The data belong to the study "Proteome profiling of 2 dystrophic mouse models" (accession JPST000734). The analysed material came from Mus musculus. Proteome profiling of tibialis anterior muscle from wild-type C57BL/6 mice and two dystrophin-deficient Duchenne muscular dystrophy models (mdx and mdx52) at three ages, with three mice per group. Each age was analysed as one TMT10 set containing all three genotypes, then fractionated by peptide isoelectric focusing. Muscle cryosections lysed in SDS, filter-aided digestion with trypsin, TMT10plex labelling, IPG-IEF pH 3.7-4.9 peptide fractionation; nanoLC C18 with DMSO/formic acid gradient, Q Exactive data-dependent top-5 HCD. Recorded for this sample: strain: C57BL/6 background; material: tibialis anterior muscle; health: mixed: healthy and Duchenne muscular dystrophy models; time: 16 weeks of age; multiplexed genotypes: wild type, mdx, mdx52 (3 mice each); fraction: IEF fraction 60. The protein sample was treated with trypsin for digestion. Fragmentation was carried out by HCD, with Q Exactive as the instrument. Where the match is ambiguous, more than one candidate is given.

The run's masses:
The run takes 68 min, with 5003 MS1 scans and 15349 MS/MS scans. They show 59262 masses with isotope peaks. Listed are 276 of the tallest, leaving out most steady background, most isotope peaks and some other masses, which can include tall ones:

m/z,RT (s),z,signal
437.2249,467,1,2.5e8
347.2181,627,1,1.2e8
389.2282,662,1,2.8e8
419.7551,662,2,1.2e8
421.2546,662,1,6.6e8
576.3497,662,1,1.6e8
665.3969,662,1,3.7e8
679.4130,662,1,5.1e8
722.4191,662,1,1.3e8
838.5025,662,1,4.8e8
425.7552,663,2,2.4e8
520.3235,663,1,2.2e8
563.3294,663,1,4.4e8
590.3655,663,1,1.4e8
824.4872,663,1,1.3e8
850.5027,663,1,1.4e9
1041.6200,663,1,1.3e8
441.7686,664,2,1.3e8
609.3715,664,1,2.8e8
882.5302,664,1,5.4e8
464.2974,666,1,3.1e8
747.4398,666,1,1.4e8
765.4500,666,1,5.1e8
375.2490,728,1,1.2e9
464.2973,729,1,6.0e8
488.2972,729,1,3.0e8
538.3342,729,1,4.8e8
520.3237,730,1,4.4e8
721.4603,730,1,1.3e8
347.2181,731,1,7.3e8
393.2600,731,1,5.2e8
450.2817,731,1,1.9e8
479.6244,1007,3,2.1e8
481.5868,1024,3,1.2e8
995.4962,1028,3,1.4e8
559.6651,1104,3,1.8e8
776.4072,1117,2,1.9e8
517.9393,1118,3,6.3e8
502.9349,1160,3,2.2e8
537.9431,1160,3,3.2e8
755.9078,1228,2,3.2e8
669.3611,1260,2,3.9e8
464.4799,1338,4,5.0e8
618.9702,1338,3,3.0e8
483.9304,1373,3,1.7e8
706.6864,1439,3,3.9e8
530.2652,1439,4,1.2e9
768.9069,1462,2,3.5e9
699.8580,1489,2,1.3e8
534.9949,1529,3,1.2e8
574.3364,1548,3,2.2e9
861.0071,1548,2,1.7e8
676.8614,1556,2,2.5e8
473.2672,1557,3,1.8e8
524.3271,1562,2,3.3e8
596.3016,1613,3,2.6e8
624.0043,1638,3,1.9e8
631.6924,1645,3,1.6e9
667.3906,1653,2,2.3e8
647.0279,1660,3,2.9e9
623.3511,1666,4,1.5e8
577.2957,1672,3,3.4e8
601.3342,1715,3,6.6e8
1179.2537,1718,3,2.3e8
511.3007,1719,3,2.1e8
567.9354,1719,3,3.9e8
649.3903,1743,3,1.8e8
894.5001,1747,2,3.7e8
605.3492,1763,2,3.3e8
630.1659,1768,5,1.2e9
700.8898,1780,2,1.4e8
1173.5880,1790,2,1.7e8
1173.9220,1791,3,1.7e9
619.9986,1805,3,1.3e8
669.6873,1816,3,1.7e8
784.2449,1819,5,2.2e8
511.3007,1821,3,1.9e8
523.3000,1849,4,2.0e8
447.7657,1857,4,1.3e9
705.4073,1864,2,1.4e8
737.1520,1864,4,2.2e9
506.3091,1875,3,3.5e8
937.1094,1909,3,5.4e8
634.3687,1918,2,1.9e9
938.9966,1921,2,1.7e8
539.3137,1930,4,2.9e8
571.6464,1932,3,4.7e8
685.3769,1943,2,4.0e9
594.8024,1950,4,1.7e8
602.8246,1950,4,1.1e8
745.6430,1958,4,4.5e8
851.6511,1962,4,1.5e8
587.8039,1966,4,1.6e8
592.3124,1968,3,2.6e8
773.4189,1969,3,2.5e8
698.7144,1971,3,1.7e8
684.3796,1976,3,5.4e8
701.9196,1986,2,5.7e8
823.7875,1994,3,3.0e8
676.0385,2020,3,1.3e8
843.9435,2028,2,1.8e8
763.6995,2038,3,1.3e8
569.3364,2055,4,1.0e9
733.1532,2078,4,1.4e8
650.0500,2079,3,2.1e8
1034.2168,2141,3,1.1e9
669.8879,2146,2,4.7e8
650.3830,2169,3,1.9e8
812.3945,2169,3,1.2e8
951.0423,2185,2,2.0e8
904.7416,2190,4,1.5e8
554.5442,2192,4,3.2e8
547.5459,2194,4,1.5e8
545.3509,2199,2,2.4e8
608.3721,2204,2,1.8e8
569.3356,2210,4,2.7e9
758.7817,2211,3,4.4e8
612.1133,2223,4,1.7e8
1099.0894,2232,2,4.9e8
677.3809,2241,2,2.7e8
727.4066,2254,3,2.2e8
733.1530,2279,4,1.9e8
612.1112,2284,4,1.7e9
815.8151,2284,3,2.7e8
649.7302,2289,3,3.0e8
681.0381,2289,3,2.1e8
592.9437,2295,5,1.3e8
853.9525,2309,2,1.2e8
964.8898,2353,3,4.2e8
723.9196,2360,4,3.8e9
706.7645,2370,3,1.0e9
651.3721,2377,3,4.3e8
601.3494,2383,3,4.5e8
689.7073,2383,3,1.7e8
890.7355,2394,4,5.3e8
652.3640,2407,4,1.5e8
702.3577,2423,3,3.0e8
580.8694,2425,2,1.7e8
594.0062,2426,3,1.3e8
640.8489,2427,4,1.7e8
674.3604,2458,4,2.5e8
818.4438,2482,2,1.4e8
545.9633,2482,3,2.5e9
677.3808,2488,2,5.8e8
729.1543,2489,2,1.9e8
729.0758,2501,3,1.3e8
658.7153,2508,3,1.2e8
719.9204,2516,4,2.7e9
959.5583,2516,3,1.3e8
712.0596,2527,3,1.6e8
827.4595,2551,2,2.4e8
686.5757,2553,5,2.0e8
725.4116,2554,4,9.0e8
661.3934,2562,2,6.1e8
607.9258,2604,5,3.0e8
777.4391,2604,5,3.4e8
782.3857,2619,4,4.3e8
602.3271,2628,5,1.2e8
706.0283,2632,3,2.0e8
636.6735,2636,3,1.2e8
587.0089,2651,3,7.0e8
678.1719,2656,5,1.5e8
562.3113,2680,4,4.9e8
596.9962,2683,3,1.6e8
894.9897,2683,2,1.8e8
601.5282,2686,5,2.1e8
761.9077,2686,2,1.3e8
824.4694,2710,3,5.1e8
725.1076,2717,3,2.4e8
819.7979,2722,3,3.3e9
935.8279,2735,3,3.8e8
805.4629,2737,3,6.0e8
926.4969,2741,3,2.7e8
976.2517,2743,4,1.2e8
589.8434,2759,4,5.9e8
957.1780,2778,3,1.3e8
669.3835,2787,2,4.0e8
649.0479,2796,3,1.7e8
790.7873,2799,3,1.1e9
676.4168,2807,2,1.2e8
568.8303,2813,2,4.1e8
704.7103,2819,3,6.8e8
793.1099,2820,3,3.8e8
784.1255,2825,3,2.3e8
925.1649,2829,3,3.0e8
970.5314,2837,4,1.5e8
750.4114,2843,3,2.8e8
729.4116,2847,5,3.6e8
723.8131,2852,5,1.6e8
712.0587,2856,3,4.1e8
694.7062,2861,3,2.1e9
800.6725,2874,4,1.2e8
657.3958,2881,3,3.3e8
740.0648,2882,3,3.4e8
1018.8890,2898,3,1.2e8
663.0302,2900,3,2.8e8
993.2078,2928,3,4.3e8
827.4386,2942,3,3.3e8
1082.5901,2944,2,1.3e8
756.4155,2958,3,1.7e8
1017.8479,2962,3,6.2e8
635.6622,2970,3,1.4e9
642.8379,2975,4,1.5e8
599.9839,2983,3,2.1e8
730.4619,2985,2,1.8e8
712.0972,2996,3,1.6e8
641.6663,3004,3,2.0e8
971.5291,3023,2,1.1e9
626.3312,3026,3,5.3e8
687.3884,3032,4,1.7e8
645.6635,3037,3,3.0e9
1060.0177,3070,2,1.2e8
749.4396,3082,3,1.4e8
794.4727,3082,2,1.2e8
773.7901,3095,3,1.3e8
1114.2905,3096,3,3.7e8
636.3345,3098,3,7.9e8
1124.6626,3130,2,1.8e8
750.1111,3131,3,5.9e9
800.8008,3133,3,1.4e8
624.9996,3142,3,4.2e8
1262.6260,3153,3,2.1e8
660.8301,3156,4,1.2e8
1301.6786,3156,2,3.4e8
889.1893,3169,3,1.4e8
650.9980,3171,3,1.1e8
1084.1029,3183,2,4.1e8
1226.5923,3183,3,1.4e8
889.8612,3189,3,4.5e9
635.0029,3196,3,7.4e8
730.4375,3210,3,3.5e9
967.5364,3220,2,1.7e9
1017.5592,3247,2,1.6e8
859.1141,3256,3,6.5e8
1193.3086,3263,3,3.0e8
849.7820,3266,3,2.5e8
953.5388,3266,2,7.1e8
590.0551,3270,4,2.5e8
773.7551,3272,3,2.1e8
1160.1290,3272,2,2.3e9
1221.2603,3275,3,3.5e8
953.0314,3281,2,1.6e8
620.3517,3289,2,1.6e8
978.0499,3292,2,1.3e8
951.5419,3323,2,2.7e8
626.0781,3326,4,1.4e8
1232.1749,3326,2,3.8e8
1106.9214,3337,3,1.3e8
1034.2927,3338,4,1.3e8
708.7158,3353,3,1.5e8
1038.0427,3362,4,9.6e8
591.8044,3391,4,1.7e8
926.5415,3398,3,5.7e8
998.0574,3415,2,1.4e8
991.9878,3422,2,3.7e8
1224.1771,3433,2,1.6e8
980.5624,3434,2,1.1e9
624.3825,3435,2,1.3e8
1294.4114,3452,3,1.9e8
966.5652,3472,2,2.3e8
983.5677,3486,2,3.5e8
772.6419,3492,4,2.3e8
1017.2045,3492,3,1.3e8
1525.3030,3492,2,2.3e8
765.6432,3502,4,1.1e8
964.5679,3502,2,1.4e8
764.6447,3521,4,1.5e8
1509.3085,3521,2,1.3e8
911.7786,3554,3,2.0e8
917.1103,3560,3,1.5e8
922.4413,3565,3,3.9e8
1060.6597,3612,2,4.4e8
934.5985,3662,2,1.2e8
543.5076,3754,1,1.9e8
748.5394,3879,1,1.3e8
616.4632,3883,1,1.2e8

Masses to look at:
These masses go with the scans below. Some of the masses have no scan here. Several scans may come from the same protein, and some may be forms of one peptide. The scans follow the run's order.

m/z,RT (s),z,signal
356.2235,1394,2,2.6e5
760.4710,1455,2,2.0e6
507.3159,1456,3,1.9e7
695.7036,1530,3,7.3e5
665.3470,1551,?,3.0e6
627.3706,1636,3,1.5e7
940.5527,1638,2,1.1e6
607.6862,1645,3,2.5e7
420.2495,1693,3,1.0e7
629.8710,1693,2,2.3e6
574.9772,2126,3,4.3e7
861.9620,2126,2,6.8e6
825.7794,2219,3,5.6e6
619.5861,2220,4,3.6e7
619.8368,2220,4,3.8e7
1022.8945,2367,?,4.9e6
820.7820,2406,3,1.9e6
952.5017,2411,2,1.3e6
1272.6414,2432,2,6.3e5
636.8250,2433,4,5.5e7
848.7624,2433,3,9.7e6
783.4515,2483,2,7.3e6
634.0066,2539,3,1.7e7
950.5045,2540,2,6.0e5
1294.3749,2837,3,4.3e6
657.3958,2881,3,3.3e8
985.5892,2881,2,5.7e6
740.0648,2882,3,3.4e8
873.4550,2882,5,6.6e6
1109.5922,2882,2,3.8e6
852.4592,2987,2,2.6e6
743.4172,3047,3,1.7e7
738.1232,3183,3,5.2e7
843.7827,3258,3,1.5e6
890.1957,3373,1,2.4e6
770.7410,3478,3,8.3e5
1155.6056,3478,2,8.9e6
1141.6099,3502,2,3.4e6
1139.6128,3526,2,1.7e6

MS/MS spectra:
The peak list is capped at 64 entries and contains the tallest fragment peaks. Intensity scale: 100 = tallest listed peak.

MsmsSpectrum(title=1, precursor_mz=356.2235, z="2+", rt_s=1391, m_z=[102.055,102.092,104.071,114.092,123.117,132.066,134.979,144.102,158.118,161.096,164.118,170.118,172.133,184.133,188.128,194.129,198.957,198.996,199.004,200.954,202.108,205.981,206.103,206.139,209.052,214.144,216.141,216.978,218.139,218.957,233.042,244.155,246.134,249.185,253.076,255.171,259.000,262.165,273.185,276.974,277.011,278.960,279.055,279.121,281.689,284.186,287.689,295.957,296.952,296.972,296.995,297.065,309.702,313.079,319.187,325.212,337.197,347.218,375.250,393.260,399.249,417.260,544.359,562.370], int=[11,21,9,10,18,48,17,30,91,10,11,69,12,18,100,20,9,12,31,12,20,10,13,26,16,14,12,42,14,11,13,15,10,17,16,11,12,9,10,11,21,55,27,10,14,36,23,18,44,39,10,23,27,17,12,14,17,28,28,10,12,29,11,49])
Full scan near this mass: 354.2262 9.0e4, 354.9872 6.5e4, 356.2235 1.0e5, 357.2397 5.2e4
First choice: unidentified

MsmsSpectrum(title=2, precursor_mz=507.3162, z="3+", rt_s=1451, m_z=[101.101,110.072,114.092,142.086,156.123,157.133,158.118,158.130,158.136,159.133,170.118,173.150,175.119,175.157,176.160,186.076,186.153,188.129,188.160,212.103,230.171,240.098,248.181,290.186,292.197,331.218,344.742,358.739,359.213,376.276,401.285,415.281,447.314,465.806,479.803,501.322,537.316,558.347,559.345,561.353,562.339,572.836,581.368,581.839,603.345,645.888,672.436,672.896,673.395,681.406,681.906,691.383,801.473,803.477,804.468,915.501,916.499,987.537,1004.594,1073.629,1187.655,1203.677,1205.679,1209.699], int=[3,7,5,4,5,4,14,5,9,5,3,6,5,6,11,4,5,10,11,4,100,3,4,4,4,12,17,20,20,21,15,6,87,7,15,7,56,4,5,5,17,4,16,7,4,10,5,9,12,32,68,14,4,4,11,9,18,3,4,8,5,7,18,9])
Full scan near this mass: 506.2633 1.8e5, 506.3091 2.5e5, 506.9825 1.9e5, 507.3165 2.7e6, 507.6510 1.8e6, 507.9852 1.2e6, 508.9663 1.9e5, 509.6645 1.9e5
First choice: [+229.1629]-EK[+229.1629]IEDAK[+229.1629] (confident, 99%)
Source protein: Nuclear autoantigenic sperm protein (Nasp, Q99MD9)
Peak labels: tag ion 230.171, a1 331.218, b2++ 358.739, b1 359.213, y1 376.276, b3++ 415.281, y2 447.314, b4++ 479.803, b5++ 537.316, y3 562.339, b6++ 572.836, y6++ 581.368, y4 691.383, y5 804.468, b5 1073.629

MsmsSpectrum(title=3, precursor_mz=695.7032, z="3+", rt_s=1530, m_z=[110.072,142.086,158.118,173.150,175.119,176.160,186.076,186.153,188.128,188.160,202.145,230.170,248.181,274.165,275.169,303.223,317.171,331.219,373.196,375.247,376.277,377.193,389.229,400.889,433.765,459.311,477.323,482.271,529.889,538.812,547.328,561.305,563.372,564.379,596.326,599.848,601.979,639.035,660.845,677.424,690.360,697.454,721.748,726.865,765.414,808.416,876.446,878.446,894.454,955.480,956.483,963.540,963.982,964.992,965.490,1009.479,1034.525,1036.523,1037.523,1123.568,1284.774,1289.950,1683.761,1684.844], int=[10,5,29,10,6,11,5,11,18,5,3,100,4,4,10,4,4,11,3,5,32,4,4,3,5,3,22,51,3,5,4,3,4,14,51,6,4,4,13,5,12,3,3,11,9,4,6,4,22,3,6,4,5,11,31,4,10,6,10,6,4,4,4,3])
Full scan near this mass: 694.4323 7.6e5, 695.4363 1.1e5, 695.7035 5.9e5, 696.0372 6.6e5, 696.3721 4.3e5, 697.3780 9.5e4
First choice: [+229.1629]-TC[+57.0215]K[+229.1629]DLDEC[+57.0215]QTK[+229.1629] (confident, 99%)
Source protein: Fibrillin-2 (Fbn2, Q61555)
Peak labels: tag ion 230.170, a1 303.223, b1 331.219, y1 376.277, y2-H2O 459.311, y2 477.323, b4++ 482.271, b5++ 538.812, b6++ 596.326, b7++ 660.845, y4 765.414, y5-H2O 876.446, y5 894.454, b4 963.540, y6 1009.479

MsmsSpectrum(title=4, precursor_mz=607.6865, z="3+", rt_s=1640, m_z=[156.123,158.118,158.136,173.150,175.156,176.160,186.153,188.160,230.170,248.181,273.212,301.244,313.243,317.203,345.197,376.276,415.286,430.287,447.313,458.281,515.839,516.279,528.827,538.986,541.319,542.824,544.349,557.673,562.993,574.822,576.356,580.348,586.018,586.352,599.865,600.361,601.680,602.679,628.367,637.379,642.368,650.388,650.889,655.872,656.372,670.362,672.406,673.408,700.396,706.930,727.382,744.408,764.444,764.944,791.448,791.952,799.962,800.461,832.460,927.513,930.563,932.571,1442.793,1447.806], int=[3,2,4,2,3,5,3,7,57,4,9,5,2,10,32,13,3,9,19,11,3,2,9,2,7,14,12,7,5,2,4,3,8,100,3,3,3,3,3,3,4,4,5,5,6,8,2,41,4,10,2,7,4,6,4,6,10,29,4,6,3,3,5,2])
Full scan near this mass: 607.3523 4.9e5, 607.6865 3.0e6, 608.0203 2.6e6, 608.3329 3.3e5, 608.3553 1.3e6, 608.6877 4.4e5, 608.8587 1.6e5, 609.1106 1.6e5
First choice: [+229.1629]-DLM[+15.9949]EGK[+229.1629]PEAK[+229.1629] (confident, 99%)
Source protein: Cytochrome c oxidase assembly protein COX19 (Cox19, Q8K0C8)
Peak labels: tag ion 230.170, a1 317.203, b1 345.197, y1 376.276, a2 430.287, y2 447.313, b2 458.281, y5++ 515.839, b3-CH4SO 541.319, y6++ 544.349, b6++ 574.822, y3 576.356, p-CH4SO+++ 586.352, y7-H2O++ 599.865, y7-NH3++ 600.361, p-H2O+++ 601.680, b4-CH4SO 670.362, y4 673.408, b5-CH4SO 727.382

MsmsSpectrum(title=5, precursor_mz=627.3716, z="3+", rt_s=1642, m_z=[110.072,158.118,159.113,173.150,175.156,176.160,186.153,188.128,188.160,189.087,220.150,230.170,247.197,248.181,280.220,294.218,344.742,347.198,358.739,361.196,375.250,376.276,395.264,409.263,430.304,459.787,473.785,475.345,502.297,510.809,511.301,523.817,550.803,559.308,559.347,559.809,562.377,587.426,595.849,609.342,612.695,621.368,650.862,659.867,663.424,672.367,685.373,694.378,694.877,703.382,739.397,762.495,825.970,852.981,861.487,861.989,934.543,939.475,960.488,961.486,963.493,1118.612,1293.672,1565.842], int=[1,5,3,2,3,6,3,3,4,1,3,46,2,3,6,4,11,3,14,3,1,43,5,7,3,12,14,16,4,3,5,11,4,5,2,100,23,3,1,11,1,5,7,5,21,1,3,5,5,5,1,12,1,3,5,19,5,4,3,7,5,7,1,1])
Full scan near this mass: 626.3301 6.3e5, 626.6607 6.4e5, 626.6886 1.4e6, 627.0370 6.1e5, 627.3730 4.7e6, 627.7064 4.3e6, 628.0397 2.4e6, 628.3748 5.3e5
First choice: [+229.1629]-K[+229.1629]ETEGDVTSVK[+229.1629] (confident, 99%)
Source protein: T-complex protein 1 subunit theta (Cct8, P42932)
Peak labels: int. TS 189.087, tag ion 230.170, b1++ 294.218, b2++ 358.739, y1 376.276, b3++ 409.263, b4++ 473.785, y2 475.345, b5++ 502.297, b6-H2O++ 550.803, b6++ 559.809, y3 562.377, b1 587.426, b7++ 609.342, p-H2O+++ 621.368, b8-H2O++ 650.862, b8++ 659.867, y4 663.424, b9-H2O++ 694.378, b9-H2O++ isotope 694.877, b9++ 703.382, y5 762.495, y7 934.543, b6 1118.612, y10 1293.672

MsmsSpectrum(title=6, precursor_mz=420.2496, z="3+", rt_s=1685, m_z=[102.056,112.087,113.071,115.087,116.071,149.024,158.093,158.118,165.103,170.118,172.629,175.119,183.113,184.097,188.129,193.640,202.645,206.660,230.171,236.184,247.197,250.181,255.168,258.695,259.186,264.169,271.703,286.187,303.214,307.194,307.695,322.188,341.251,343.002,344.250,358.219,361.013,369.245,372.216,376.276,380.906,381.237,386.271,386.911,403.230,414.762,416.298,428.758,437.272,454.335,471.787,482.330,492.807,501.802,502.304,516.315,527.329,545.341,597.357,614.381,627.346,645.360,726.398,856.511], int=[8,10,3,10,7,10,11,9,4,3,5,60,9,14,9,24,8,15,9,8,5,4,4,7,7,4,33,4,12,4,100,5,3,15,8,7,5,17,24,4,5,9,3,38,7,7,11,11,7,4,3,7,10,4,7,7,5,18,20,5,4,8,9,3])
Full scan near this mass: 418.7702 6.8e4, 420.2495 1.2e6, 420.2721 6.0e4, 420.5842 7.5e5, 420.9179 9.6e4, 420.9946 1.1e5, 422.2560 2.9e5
First choice: [+229.1629]-RLDELK[+100.0160]R (probable, 90%)
Source protein: Nucleobindin-2 (Nucb2, P81117) (or a close relative)
Peak labels: immonium E 102.056, immonium R-NH3 112.087, y1-NH3 158.093, y1 175.119, b1++ 193.640, tag ion 230.171, b2++ 250.181, b3++ 307.695, b4++ 372.216, b1 386.271, y2 403.230, b5++ 428.758, b2-NH3 482.330, y3 516.315, b3-NH3 597.357, b3 614.381, y4-H2O 627.346, y4 645.360, b4-NH3 726.398, b5 856.511

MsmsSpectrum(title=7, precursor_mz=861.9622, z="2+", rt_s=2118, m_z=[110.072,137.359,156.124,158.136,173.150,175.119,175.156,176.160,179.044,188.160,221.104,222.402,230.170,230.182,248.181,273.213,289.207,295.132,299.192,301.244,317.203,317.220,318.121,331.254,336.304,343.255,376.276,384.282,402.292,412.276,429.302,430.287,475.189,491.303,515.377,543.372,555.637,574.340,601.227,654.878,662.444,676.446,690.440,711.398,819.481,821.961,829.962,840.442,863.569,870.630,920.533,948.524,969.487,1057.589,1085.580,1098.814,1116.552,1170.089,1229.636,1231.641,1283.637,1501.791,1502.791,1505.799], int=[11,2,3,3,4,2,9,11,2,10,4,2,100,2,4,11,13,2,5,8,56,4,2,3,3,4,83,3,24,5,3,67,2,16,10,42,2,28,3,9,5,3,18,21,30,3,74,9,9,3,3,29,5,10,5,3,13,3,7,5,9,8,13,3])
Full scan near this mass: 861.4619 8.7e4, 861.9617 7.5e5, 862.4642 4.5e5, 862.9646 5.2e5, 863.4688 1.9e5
First choice: [+229.1629]-SIIFEEHM[+15.9949]DK[+229.1629] (confident, 99%)
Source protein: 3-hydroxyisobutyryl-CoA hydrolase, mitochondrial (Hibch, Q8QZS1)
Peak labels: immonium H 110.072, tag ion 230.170, a1 289.207, b1 317.203, y1 376.276, a2 402.292, b2-H2O 412.276, b2 430.287, y2 491.303, a3 515.377, b3 543.372, y3-CH4SO 574.340, a4 662.444, b4 690.440, y4-CH4SO 711.398, b5 819.481, p-CH4SO++ 829.962, y5-CH4SO 840.442, a6 920.533, b6 948.524, y6-CH4SO 969.487, a7 1057.589, b7 1085.580, y7-CH4SO 1116.552, y8-CH4SO 1229.636

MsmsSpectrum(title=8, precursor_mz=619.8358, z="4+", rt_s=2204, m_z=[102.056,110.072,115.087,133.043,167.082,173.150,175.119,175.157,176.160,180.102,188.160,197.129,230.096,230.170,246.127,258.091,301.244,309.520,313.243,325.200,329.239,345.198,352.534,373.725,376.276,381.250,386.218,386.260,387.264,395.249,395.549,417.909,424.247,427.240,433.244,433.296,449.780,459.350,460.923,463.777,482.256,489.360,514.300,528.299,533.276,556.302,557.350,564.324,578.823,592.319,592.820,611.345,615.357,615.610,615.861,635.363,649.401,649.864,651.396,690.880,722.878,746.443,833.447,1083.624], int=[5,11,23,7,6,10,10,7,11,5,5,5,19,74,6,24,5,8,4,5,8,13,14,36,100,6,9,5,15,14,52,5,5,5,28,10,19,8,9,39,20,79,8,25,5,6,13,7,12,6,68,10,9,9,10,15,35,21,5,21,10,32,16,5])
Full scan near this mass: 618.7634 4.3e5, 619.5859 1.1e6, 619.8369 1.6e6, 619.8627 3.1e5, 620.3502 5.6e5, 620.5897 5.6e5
First choice: [+229.1629]-DSK[+229.1629]HEELM[+15.9949]LGDPC[+57.0215]LK[+229.1629] selected as M+1 (confident, 99%)
Source protein: Bifunctional glutamate/proline--tRNA ligase (Eprs1, Q8CGC7)
Peak labels: immonium E 102.056, immonium H 110.072, immonium C(cam) 133.043, int. PC[+57.0215]-CO 230.096, tag ion 230.170, int. PC[+57.0215] 258.091, b4+++ 309.520, y3++ 325.200, b1 345.198, b5+++ 352.534, y4++ 373.725, y1 376.276, b3++ 395.249, b6+++ 395.549, b7+++ 433.244, b4++ 463.777, b8+++ 482.256, y2 489.360, b5++ 528.299, b6++ 592.820, b8++ 722.878, y4 746.443

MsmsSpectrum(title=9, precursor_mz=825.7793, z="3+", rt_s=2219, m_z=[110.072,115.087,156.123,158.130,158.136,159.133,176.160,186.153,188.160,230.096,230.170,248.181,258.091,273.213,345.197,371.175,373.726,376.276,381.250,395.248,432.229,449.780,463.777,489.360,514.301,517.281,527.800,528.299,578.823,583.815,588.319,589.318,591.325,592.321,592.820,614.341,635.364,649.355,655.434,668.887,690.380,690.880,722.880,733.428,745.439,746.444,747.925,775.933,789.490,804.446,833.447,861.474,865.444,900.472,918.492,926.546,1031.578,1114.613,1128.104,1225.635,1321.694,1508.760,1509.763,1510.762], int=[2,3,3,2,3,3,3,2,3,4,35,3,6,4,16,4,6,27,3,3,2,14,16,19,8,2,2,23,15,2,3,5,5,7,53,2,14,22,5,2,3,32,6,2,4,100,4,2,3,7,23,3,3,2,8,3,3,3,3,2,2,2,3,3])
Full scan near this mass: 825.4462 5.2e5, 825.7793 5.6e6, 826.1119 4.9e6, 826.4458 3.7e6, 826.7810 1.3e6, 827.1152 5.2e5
First choice: [+229.1629]-DSK[+229.1629]HEELM[+15.9949]LGDPC[+57.0215]LK[+229.1629] (confident, 99%)
Source protein: Bifunctional glutamate/proline--tRNA ligase (Eprs1, Q8CGC7)
Peak labels: immonium H 110.072, int. PC[+57.0215]-CO 230.096, tag ion 230.170, int. PC[+57.0215] 258.091, b1 345.197, int. PC[+57.0215]L 371.175, y4++ 373.726, y1 376.276, b3++ 395.248, b2 432.229, b4++ 463.777, y2 489.360, b5++ 528.299, b6-H2O++ 583.815, b6++ 592.820, b7++ 649.355, b8++ 722.880, y4 746.444, b3 789.490, p-CH4SO+++ 804.446, y5 861.474, b11++ 865.444, y6 918.492, b4 926.546, y7 1031.578, y8-CH4SO 1114.613

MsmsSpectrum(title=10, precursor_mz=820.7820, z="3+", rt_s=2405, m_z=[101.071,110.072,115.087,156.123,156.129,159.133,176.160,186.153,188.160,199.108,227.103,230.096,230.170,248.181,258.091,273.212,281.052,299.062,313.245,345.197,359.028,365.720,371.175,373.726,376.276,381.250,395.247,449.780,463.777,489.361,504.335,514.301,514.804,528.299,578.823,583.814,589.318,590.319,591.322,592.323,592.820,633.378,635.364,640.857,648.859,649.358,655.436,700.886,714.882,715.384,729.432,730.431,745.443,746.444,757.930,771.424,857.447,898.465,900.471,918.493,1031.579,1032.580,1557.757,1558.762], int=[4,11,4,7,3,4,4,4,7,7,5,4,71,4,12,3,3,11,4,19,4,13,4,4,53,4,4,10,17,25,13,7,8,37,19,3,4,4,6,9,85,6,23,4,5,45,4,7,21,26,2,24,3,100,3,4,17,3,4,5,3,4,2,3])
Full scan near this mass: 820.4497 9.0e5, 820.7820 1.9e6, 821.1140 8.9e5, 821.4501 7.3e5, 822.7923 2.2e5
First choice: [+229.1629]-DSK[+229.1629]HEELMLGDPC[+57.0215]LK[+229.1629] selected as M+1 (confident, 99%)
Source protein: Bifunctional glutamate/proline--tRNA ligase (Eprs1, Q8CGC7)
Peak labels: immonium H 110.072, int. PC[+57.0215]-CO 230.096, tag ion 230.170, int. PC[+57.0215] 258.091, b1 345.197, int. PC[+57.0215]L 371.175, y4++ 373.726, y1 376.276, b3++ 395.247, b4++ 463.777, y2 489.361, b5++ 528.299, b6-H2O++ 583.814, b6++ 592.820, b7++ 649.358, b8++ 714.882, b8++ isotope 715.384, y4 746.444, b9++ 771.424, b11++ 857.447, y6 918.493, y7 1031.579, y7 isotope 1032.580

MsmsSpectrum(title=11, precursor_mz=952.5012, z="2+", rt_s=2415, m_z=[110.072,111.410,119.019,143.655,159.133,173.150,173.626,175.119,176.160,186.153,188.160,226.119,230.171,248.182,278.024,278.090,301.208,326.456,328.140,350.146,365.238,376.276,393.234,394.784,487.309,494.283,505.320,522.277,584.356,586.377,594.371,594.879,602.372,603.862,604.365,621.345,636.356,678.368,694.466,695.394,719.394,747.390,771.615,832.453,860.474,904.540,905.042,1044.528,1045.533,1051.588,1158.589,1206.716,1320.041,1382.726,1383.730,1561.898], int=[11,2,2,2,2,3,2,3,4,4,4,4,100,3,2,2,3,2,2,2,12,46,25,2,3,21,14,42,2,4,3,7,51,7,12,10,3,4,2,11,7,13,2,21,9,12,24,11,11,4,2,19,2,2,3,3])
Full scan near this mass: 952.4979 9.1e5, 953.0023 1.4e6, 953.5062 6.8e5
First choice: [+229.1629]-YEPQLPDHW[+3.9949]EK[+229.1629] (probable, 90%)
Source protein: Laminin subunit beta-1 (Lamb1, P02469)
Peak labels: immonium H 110.072, int. PQ 226.119, tag ion 230.171, int. HW[+3.9949] 328.140, int. PDH 350.146, a1 365.238, y1 376.276, b1 393.234, y2-H2O 487.309, a2 494.283, y2 505.320, b2 522.277, y3-NH3 678.368, y3 695.394, a4 719.394, b4 747.390, y4 832.453, b5 860.474, y6 1044.528, y6 isotope 1045.533, y9 1382.726, y9 isotope 1383.730

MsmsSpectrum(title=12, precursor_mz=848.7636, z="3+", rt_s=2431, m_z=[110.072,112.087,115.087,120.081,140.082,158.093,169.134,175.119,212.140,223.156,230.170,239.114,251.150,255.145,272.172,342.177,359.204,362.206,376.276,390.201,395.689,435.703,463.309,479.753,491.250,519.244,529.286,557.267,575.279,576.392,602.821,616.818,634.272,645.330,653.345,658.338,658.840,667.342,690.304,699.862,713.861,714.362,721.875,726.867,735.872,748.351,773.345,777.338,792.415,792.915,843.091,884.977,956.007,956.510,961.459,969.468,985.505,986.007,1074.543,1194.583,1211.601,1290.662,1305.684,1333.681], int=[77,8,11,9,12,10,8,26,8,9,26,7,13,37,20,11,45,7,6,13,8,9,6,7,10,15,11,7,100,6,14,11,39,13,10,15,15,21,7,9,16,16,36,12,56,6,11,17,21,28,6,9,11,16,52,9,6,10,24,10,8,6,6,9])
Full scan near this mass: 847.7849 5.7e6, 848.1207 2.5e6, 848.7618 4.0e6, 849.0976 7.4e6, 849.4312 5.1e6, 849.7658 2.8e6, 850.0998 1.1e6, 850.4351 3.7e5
First choice: [+229.1629]-C[+57.0215]EDRPVVFTHLLASDSESPR (confident, 99%)
Source protein: UPF0598 protein C8orf82 homolog (Q8VE95)
Peak labels: immonium H 110.072, immonium R-NH3 112.087, immonium F 120.081, y1-NH3 158.093, y1 175.119, int. HL-CO 223.156, tag ion 230.170, int. TH 239.114, int. HL 251.150, y2-NH3 255.145, y2 272.172, y3-NH3 342.177, y3 359.204, a1 362.206, b1 390.201, b4++ 395.689, b5-NH3++ 435.703, a2 491.250, b2 519.244, y5-H2O 557.267, y5 575.279, b8++ 616.818, b3 634.272, b9-H2O++ 658.338, b9-H2O++ isotope 658.840, b9++ 667.342, y6 690.304, b10-H2O++ 726.867, b10++ 735.872, b4-NH3 773.345, y7 777.338, b11++ 792.415, b11++ isotope 792.915, p-NH3+++ 843.091, y17++ 956.007, y17++ isotope 956.510, y9 961.459, b6-NH3 969.468, b15++ 985.505, b15++ isotope 986.007, y10 1074.543, y11-NH3 1194.583, y11 1211.601, a9 1305.684, b9 1333.681

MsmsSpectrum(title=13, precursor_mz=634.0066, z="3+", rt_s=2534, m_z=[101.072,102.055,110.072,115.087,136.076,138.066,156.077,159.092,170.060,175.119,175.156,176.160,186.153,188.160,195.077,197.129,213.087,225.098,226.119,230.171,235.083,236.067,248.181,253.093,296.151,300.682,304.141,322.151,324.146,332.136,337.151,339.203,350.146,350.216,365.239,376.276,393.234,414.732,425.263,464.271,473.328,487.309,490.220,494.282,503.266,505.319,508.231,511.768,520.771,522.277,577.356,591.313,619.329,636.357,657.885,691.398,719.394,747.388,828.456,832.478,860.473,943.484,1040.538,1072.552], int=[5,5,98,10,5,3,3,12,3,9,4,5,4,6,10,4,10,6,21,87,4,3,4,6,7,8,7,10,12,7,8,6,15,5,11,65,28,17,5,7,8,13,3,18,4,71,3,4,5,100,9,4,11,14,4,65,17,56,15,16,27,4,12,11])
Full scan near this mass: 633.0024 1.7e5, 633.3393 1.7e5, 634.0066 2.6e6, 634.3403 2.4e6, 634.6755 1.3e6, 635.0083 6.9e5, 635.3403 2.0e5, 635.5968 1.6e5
Compared with scan 11, this peptide measures about 3.99 Da lighter. Recurring here: that scan's b1, b2, b4, b5, y1 and y2. Moved by the same mass: that scan's y3 to 691.398, y4 to 828.456, y6 to 1040.538.
First choice: [+229.1629]-YEPQLPDHWEK[+229.1629] (confident, 99%)
Source protein: Laminin subunit beta-1 (Lamb1, P02469)
Peak labels: immonium Q 101.072, immonium E 102.055, immonium H 110.072, immonium Y 136.076, immonium W 159.092, int. PD 213.087, int. DH-CO 225.098, int. PQ 226.119, tag ion 230.171, int. DH 253.093, int. HW-CO 296.151, int. HW 324.146, int. PQL 339.203, int. PDH 350.146, a1 365.239, y1 376.276, b1 393.234, y4++ 414.732, y2-H2O 487.309, a2 494.282, y10+++ 503.266, y2 505.319, y6-H2O++ 511.768, y6++ 520.771, b2 522.277, b3 619.329, y3 691.398, a4 719.394, b4 747.388, y4 828.456, a5 832.478, b5 860.473, y5 943.484, y6 1040.538, b7 1072.552

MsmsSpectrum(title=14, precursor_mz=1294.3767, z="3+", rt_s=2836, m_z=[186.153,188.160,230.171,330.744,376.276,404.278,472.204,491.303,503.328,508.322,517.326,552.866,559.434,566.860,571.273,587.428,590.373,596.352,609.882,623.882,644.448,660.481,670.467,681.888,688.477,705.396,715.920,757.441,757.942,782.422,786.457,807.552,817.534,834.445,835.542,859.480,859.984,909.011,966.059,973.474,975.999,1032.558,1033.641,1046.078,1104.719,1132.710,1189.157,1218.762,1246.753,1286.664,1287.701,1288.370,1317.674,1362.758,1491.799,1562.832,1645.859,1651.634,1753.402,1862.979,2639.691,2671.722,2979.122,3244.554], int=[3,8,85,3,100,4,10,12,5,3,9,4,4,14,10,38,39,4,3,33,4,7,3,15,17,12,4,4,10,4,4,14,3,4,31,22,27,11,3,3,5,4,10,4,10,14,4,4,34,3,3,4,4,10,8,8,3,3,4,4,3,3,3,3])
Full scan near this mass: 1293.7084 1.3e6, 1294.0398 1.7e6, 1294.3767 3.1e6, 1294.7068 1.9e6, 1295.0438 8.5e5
First choice: [+229.1629]-K[+229.1629]TFPTVNPSTGEVIC[+57.0215]Q[+0.9840]VAEGNK[+229.1629]EDVDK[+229.1629] selected as M+1 (possible, 45%); alternatively [+229.1629]-K[+229.1629]TFPTVNPSTGEVIC[+57.0215]QVAEGNK[+229.1629]EDVDK[+229.1629] selected as M+2 (possible, 45%)
Source protein: Aldehyde dehydrogenase, mitochondrial (Aldh2, P47738)
Peak labels (first sequence): tag ion 230.171, y1 376.276, int. PSTGE 472.204, y2 491.303, b5-H2O++ 508.322, b5++ 517.326, a1 559.434, b6++ 566.860, int. PSTGEV 571.273, b1 587.428, y3 590.373, y6++ 596.352, b7++ 623.882, a2 660.481, b2-H2O 670.467, y8++ 681.888, b2 688.477, y4 705.396, b9++ 715.920, b10-H2O++ 757.441, b10-NH3++ 757.942, b11-NH3++ 786.457, a3 807.552, b3-H2O 817.534, y5 834.445, b3 835.542, b12++ 859.480, b12++ isotope 859.984, b13++ 909.011, y13++ 975.999, b5 1033.641, a6 1104.719, b6 1132.710, a7 1218.762, b7 1246.753, p-NH3+++ 1288.370, y20++ 1317.674, y8 1362.758, y9 1491.799, y10 1562.832, b24++ 1645.859

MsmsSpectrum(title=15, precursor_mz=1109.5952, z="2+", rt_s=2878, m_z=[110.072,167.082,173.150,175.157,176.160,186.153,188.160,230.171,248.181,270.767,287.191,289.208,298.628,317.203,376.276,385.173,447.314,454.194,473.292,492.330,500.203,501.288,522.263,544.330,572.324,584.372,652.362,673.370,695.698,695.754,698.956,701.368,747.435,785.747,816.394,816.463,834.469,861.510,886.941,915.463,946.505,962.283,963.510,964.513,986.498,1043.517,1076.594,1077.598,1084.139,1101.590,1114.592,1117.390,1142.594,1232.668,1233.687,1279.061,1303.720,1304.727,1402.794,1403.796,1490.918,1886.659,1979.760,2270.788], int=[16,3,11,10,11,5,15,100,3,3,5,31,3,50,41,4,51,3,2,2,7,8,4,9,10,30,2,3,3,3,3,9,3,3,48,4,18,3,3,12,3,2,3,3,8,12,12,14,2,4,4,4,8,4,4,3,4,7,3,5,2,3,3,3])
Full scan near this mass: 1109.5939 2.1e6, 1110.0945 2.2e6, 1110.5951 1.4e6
First choice: [+229.1629]-SPSAEDVAGVLESYHAK[+229.1629] (confident, 99%)
Source protein: 3-hydroxyisobutyryl-CoA hydrolase, mitochondrial (Hibch, Q8QZS1)
Peak labels: immonium H 110.072, tag ion 230.171, a1 289.208, b1 317.203, y1 376.276, int. PSAE 385.173, y2 447.314, a3 473.292, b3 501.288, a4 544.330, b4 572.324, y3 584.372, y10++ 652.362, a5 673.370, b5 701.368, y4 747.435, b6 816.394, y5-H2O 816.463, y5 834.469, b7 915.463, y6 963.510, y6 isotope 964.513, b8 986.498, b9 1043.517, y7 1076.594, y7 isotope 1077.598, a10 1114.592, b10 1142.594, y10 1303.720, y11 1402.794, y11 isotope 1403.796

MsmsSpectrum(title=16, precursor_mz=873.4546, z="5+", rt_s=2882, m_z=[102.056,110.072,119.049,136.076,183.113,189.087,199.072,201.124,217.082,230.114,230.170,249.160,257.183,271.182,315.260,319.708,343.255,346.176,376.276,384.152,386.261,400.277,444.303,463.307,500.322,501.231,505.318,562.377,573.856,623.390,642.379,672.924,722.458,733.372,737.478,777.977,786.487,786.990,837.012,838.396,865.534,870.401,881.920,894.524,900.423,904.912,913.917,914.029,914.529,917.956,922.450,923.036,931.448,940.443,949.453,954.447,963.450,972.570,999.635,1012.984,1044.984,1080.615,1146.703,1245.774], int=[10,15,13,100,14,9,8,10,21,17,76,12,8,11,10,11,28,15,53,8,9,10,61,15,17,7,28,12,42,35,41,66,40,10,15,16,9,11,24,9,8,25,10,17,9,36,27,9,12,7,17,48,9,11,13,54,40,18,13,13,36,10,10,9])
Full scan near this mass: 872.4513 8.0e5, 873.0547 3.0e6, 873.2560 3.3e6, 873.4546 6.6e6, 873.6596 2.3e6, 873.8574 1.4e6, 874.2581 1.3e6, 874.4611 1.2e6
First choice: [+229.1629]-LTPPVQEEM[+15.9949]GHC[+57.0215]DSVYLSEVGDTQVVVFK[+229.1629]HEK[+229.1629] selected as M+2 (probable, 95%)
Source protein: T-complex protein 1 subunit theta (Cct8, P42932)
Peak labels: immonium E 102.056, immonium H 110.072, immonium Y 136.076, int. LS-H2O 183.113, int. SE-CO 189.087, int. SE-H2O 199.072, int. LS 201.124, int. SE 217.082, int. TQ 230.114, tag ion 230.170, a1 315.260, b1 343.255, y1 376.276, b2 444.303, y4++ 500.322, y2 505.318, y5++ 573.856, y6++ 623.390, y3 642.379, y7++ 672.924, y8++ 722.458, b5 737.478, y9-NH3++ 777.977, y9++ 786.487, y9++ isotope 786.990, y10++ 837.012, b6 865.534, b13++ 870.401, y11++ 894.524, b14-H2O++ 904.912, b14++ 913.917, y12-H2O++ 914.029, y12-NH3++ 914.529, y12++ 923.036, b15-H2O++ 954.447, b15++ 963.450, y13++ 972.570, y4 999.635, b16++ 1044.984, y15++ 1080.615, y5 1146.703, y6 1245.774

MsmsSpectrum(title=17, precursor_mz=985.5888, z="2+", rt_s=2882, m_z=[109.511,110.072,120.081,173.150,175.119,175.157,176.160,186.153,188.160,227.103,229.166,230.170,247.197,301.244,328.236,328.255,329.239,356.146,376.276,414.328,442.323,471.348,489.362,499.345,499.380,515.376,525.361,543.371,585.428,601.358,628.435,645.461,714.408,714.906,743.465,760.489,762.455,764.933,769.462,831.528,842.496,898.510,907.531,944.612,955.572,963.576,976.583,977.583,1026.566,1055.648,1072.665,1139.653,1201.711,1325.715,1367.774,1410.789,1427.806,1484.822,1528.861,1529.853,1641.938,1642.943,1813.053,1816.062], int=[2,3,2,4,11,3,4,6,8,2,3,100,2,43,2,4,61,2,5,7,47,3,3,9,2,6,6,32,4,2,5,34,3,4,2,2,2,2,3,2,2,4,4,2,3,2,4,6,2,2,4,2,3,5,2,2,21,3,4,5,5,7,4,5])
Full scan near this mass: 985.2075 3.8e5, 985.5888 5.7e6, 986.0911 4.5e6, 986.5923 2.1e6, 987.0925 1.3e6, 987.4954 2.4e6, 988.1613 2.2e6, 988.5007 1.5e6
First choice: [+229.1629]-VLTPEEQLADK[+229.1629]LR (confident, 99%)
Source protein: Eukaryotic translation initiation factor 3 subunit J-A (Eif3j1, Q3UGC7) (or a close relative)
Peak labels: y1 175.119, int. PE 227.103, tag ion 230.170, a1 301.244, b1 329.239, int. PEE 356.146, a2 414.328, b2 442.323, int. K[+229.1629]L 471.348, a3 515.376, b3-H2O 525.361, b3 543.371, y8++ 601.358, y3-NH3 628.435, y3 645.461, y10++ 714.408, y10++ isotope 714.906, y4-NH3 743.465, y4 760.489, y11++ 764.933, b5 769.462, y5 831.528, b6 898.510, y6 944.612, p-H2O++ 976.583, b7 1026.566, y7-NH3 1055.648, y7 1072.665, b8 1139.653, y8 1201.711, b10 1325.715, y10-NH3 1410.789, y10 1427.806, y11 1528.861, y11 isotope 1529.853, y12 1641.938, y12 isotope 1642.943

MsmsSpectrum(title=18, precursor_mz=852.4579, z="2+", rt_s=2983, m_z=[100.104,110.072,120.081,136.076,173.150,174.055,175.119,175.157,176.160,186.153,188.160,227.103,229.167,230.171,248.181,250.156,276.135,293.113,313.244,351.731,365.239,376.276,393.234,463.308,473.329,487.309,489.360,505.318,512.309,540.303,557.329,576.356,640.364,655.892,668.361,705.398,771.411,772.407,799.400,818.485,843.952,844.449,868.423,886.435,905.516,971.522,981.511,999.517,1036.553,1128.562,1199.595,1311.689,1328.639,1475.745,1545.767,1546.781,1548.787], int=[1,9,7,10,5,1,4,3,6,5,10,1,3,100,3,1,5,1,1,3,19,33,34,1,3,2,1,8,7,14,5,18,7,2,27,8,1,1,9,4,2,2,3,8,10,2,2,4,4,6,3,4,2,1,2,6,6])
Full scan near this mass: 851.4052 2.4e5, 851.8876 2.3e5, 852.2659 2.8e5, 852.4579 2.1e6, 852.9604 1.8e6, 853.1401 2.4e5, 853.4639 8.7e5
First choice: [+229.1629]-YFQMSLEAEK[+229.1629] (confident, 99%)
Source protein: Laminin subunit beta-1 (Lamb1, P02469)
Peak labels: immonium F 120.081, immonium Y 136.076, tag ion 230.171, int. FQ 276.135, a1 365.239, y1 376.276, b1 393.234, y2-H2O 487.309, y2 505.318, a2 512.309, b2 540.303, y3 576.356, a3 640.364, b3 668.361, y4 705.398, a4 771.411, b4 799.400, y5 818.485, p-NH3++ 843.952, p-NH3++ isotope 844.449, b5-H2O 868.423, b5 886.435, y6 905.516, a6 971.522, b6-H2O 981.511, b6 999.517, y7 1036.553, b7 1128.562, b8 1199.595, y9 1311.689, b9 1328.639

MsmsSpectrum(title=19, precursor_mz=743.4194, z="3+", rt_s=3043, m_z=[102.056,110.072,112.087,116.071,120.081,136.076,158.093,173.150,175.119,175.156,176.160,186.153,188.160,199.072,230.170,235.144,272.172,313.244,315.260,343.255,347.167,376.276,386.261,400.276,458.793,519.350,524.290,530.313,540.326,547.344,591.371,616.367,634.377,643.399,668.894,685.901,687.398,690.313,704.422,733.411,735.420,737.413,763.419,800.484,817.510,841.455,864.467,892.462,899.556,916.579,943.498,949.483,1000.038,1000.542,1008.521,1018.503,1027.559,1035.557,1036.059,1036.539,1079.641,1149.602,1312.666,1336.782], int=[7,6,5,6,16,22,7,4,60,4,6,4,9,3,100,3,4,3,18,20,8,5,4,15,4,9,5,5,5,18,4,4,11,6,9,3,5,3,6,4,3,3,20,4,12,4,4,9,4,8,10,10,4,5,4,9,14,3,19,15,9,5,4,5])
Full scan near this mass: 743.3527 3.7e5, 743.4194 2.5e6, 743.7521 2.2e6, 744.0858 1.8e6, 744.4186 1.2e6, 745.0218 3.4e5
First choice: [+229.1629]-LGFSEEGSLYVLK[+229.1629]GDR (confident, 99%)
Source protein: Calsequestrin-2 (Casq2, O09161)
Peak labels: immonium E 102.056, immonium R-NH3 112.087, immonium F 120.081, immonium Y 136.076, y1-NH3 158.093, y1 175.119, tag ion 230.170, a1 315.260, b1 343.255, y3 347.167, b2 400.276, y6++ 458.793, a3 519.350, int. K[+229.1629]GD 530.313, y7++ 540.326, b3 547.344, b4-H2O 616.367, b4 634.377, int. LK[+229.1629]GD 643.399, y10++ 668.894, y4-NH3 687.398, y4 704.422, y11++ 733.411, a5 735.420, p-H2O+++ 737.413, b5 763.419, y5-NH3 800.484, y5 817.510, y13++ 841.455, a6 864.467, b6 892.462, y6-NH3 899.556, y6 916.579, y15++ 943.498, b7 949.483, b8-H2O 1018.503, b15++ 1027.559, y7 1079.641, b9 1149.602, b10 1312.666, y10 1336.782

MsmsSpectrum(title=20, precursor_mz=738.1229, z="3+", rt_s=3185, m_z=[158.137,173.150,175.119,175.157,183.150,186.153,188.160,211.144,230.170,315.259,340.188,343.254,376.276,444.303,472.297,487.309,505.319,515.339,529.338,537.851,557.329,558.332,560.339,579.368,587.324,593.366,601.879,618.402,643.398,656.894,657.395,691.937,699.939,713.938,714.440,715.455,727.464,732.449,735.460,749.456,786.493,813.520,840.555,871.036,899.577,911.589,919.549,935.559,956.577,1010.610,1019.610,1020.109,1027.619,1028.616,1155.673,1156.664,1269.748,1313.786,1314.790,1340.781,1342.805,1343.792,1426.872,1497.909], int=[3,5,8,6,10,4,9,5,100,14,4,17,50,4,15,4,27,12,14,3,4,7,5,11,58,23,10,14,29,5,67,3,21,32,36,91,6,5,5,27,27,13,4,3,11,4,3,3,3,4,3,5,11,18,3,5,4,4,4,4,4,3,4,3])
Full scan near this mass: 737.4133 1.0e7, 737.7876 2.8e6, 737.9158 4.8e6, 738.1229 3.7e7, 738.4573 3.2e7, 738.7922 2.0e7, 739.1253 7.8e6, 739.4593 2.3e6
First choice: [+229.1629]-LEDLK[+229.1629]QQLAPLEK[+229.1629] (confident, 99%)
Source protein: Calcium uniporter protein, mitochondrial (Mcu, Q3UMR5)
Peak labels: int. PL-CO 183.150, int. PL 211.144, tag ion 230.170, a1 315.259, int. PLE 340.188, b1 343.254, y1 376.276, a2 444.303, b2 472.297, y2-H2O 487.309, y2 505.319, b5++ 529.338, b3 587.324, b6++ 593.366, y3 618.402, b7++ 657.395, b8++ 713.938, int. DLK[+229.1629]Q 714.440, y4 715.455, int. LK[+229.1629]QQ 727.464, p-NH3+++ 732.449, b9++ 749.456, y5 786.493, y10++ 813.520, y11++ 871.036, y6 899.577, y12++ 935.559, y7-NH3 1010.610, b7 1313.786, b7 isotope 1314.790, b8 1426.872, b9 1497.909

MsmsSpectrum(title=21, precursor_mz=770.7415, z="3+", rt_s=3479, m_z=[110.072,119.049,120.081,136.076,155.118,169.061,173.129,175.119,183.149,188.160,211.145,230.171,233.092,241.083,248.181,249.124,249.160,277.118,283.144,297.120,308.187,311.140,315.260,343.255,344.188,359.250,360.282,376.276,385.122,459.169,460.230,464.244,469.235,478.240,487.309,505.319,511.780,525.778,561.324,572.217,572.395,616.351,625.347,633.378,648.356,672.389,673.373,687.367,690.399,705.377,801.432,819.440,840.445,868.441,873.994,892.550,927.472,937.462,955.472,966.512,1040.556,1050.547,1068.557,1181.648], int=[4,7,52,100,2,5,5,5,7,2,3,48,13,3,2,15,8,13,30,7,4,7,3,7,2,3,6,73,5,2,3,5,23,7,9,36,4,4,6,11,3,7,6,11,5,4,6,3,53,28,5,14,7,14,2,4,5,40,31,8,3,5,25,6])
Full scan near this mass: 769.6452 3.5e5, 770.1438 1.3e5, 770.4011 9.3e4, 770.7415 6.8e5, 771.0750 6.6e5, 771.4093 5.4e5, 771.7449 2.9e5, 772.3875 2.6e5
First choice: [+229.1629]-LW[+31.9898]SGYSLLYFEGQEK[+229.1629] (probable, 90%)
Source protein: Collagen alpha-2(IV) chain (Col4a2, P08122)
Peak labels: immonium F 120.081, immonium Y 136.076, tag ion 230.171, int. FE-CO 249.124, int. FE 277.118, int. YF-CO 283.144, y3-H2O++ 308.187, int. YF 311.140, a1 315.260, b1 343.255, y1-NH3 359.250, y1 376.276, y2-H2O 487.309, y2 505.319, b2 561.324, y3-NH3 616.351, y3 633.378, b3 648.356, y4-H2O 672.389, y4-NH3 673.373, b4-H2O 687.367, y4 690.399, b4 705.377, y5-H2O 801.432, y5 819.440, a5 840.445, b5 868.441, a6 927.472, b6-H2O 937.462, b6 955.472, y6 966.512, a7 1040.556, b7-H2O 1050.547, b7 1068.557, b8 1181.648

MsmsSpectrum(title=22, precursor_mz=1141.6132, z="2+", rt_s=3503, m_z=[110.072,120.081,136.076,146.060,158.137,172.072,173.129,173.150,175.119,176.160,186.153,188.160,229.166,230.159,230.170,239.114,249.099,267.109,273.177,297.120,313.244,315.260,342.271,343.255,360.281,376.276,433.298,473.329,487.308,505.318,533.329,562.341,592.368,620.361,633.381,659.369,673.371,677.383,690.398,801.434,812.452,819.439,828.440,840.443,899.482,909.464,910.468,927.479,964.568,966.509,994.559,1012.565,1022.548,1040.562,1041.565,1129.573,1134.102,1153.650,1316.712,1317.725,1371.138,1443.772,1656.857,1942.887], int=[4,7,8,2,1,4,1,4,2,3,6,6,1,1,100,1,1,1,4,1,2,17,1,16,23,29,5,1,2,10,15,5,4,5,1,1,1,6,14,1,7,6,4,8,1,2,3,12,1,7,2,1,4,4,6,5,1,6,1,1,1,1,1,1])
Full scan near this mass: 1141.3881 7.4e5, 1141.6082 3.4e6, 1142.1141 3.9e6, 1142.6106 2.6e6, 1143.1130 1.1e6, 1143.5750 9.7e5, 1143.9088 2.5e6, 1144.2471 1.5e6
Compared with scan 21, the neutral mass is about 27.99 Da lighter. Recurring here: scan 21's b1, y1, y2, y3, y4, y5 and y6. Shifted by that mass: that scan's b2 to 533.329, b3 to 620.361, b4 to 677.383, b5 to 840.443, b6 to 927.479.
First choice: [+229.1629]-LW[+3.9949]SGYSLLYFEGQEK[+229.1629] (probable, 90%)
Source protein: Collagen alpha-2(IV) chain (Col4a2, P08122)
Peak labels: immonium F 120.081, immonium Y 136.076, tag ion 230.170, a1 315.260, b1 343.255, y1 376.276, y2-H2O 487.308, y2 505.318, b2 533.329, a3 592.368, b3 620.361, y3 633.381, b4-H2O 659.369, y4-NH3 673.371, b4 677.383, y4 690.398, y5-H2O 801.434, a5 812.452, y5 819.439, b5 840.443, a6 899.482, b6-H2O 909.464, b6 927.479, y6 966.509, a7 1012.565, b7-H2O 1022.548, b7 1040.562, y7 1129.573, b8 1153.650, b9 1316.712, b9 isotope 1317.725

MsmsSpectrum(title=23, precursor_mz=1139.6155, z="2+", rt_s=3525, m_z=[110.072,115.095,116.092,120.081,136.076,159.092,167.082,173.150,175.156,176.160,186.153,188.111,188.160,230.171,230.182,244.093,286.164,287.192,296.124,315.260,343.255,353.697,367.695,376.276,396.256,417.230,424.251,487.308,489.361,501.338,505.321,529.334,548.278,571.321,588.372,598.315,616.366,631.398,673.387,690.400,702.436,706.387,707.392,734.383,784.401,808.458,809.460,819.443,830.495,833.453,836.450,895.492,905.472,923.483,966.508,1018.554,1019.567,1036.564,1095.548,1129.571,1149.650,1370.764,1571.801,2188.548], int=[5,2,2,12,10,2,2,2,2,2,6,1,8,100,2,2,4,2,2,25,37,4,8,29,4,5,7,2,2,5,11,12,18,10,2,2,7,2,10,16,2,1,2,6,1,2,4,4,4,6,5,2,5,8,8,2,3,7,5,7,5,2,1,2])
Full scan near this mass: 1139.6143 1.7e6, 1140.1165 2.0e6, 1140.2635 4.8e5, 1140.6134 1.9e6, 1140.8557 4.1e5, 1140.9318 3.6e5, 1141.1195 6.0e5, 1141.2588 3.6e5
Against scan 22, the neutral mass is about 4.00 Da lighter. The peaks in common include that scan's b1, y1, y2, y4, y5, y6 and y7. Moved by the same mass: that scan's b2 to 529.334, b3 to 616.366, b4 to 673.387, b5 to 836.450, b6 to 923.483.
First choice: [+229.1629]-LWSGYSLLYFEGQEK[+229.1629] (confident, 99%)
Source protein: Collagen alpha-2(IV) chain (Col4a2, P08122)
Peak labels: immonium F 120.081, immonium Y 136.076, immonium W 159.092, tag ion 230.171, a1 315.260, b1 343.255, y1 376.276, y2-H2O 487.308, a2 501.338, y2 505.321, b2 529.334, a3 588.372, b3 616.366, b4 673.387, y4 690.400, a5 808.458, y5 819.443, b5 836.450, a6 895.492, b6-H2O 905.472, b6 923.483, y6 966.508, b7-H2O 1018.554, b7 1036.564, y7 1129.571, b8 1149.650

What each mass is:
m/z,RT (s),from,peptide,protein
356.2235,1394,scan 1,unlabelled,-
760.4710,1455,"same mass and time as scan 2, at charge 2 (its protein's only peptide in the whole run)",[+229.1629]-EK[+229.1629]IEDAK[+229.1629],Nasp (rests on one peptide)
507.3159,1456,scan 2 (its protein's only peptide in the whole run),[+229.1629]-EK[+229.1629]IEDAK[+229.1629],Nasp (rests on one peptide)
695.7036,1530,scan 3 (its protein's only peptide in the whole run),[+229.1629]-TC[+57.0215]K[+229.1629]DLDEC[+57.0215]QTK[+229.1629],Fbn2 (rests on one peptide)
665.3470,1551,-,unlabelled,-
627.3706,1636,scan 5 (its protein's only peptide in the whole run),[+229.1629]-K[+229.1629]ETEGDVTSVK[+229.1629],Cct8 (rests on one peptide)
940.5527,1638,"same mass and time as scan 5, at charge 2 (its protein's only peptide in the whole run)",[+229.1629]-K[+229.1629]ETEGDVTSVK[+229.1629],Cct8 (rests on one peptide)
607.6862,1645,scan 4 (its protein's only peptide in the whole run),[+229.1629]-DLM[+15.9949]EGK[+229.1629]PEAK[+229.1629],Cox19 (rests on one peptide)
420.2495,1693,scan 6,[+229.1629]-RLDELK[+100.0160]R,Nucb2 (or a close relative)
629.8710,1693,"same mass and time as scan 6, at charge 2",[+229.1629]-RLDELK[+100.0160]R,Nucb2 (or a close relative)
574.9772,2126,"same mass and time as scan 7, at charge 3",[+229.1629]-SIIFEEHM[+15.9949]DK[+229.1629],Hibch
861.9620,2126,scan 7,[+229.1629]-SIIFEEHM[+15.9949]DK[+229.1629],Hibch
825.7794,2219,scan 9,[+229.1629]-DSK[+229.1629]HEELM[+15.9949]LGDPC[+57.0215]LK[+229.1629],Eprs1
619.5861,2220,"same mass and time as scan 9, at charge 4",[+229.1629]-DSK[+229.1629]HEELM[+15.9949]LGDPC[+57.0215]LK[+229.1629],Eprs1
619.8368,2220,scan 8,[+229.1629]-DSK[+229.1629]HEELM[+15.9949]LGDPC[+57.0215]LK[+229.1629] selected as M+1,Eprs1
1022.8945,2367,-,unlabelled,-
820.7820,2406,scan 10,[+229.1629]-DSK[+229.1629]HEELMLGDPC[+57.0215]LK[+229.1629] selected as M+1,Eprs1
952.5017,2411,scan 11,[+229.1629]-YEPQLPDHW[+3.9949]EK[+229.1629],Lamb1
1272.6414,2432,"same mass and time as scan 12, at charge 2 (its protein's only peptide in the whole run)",[+229.1629]-C[+57.0215]EDRPVVFTHLLASDSESPR,UPF0598 protein C8orf82 homolog (Q8VE95) (rests on one peptide)
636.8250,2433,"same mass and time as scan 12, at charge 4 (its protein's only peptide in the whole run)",[+229.1629]-C[+57.0215]EDRPVVFTHLLASDSESPR,UPF0598 protein C8orf82 homolog (Q8VE95) (rests on one peptide)
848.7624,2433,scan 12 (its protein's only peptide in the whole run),[+229.1629]-C[+57.0215]EDRPVVFTHLLASDSESPR,UPF0598 protein C8orf82 homolog (Q8VE95) (rests on one peptide)
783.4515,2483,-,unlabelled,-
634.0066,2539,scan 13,[+229.1629]-YEPQLPDHWEK[+229.1629],Lamb1
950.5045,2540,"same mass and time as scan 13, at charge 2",[+229.1629]-YEPQLPDHWEK[+229.1629],Lamb1
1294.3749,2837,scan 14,[+229.1629]-K[+229.1629]TFPTVNPSTGEVIC[+57.0215]Q[+0.9840]VAEGNK[+229.1629]EDVDK[+229.1629] selected as M+1 (uncertain),Aldh2
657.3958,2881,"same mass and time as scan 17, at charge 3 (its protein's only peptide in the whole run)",[+229.1629]-VLTPEEQLADK[+229.1629]LR,Eif3j1 (or a close relative) (rests on one peptide)
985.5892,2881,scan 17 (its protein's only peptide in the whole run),[+229.1629]-VLTPEEQLADK[+229.1629]LR,Eif3j1 (or a close relative) (rests on one peptide)
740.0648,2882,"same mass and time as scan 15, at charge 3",[+229.1629]-SPSAEDVAGVLESYHAK[+229.1629],Hibch
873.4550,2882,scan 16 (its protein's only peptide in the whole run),[+229.1629]-LTPPVQEEM[+15.9949]GHC[+57.0215]DSVYLSEVGDTQVVVFK[+229.1629]HEK[+229.1629] selected as M+2,Cct8 (rests on one peptide)
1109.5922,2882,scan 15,[+229.1629]-SPSAEDVAGVLESYHAK[+229.1629],Hibch
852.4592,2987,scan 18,[+229.1629]-YFQMSLEAEK[+229.1629],Lamb1
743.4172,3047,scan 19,[+229.1629]-LGFSEEGSLYVLK[+229.1629]GDR,Casq2
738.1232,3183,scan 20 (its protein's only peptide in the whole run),[+229.1629]-LEDLK[+229.1629]QQLAPLEK[+229.1629],Mcu (rests on one peptide)
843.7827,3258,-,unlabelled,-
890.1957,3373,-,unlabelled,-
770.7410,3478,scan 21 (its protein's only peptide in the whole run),[+229.1629]-LW[+31.9898]SGYSLLYFEGQEK[+229.1629],Col4a2 (rests on one peptide)
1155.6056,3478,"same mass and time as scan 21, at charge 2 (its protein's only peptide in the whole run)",[+229.1629]-LW[+31.9898]SGYSLLYFEGQEK[+229.1629],Col4a2 (rests on one peptide)
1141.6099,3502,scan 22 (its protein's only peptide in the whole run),[+229.1629]-LW[+3.9949]SGYSLLYFEGQEK[+229.1629],Col4a2 (rests on one peptide)
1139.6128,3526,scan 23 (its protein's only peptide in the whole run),[+229.1629]-LWSGYSLLYFEGQEK[+229.1629],Col4a2 (rests on one peptide)

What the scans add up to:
- Scans 5 and 16: 2 peptides of T-complex protein 1 subunit theta (Cct8, P42932). These scans cover residues 225-235 and 336-367 of its 548 residues.
- Scans 7 and 15: 2 peptides of 3-hydroxyisobutyryl-CoA hydrolase, mitochondrial (Hibch, Q8QZS1). These scans cover residues 233-249 and 257-266 of its 385 residues.
- Scans 11, 13 and 18: 2 peptides of Laminin subunit beta-1 (Lamb1, P02469). These scans cover residues 616-626 and 1324-1333 of its 1786 residues.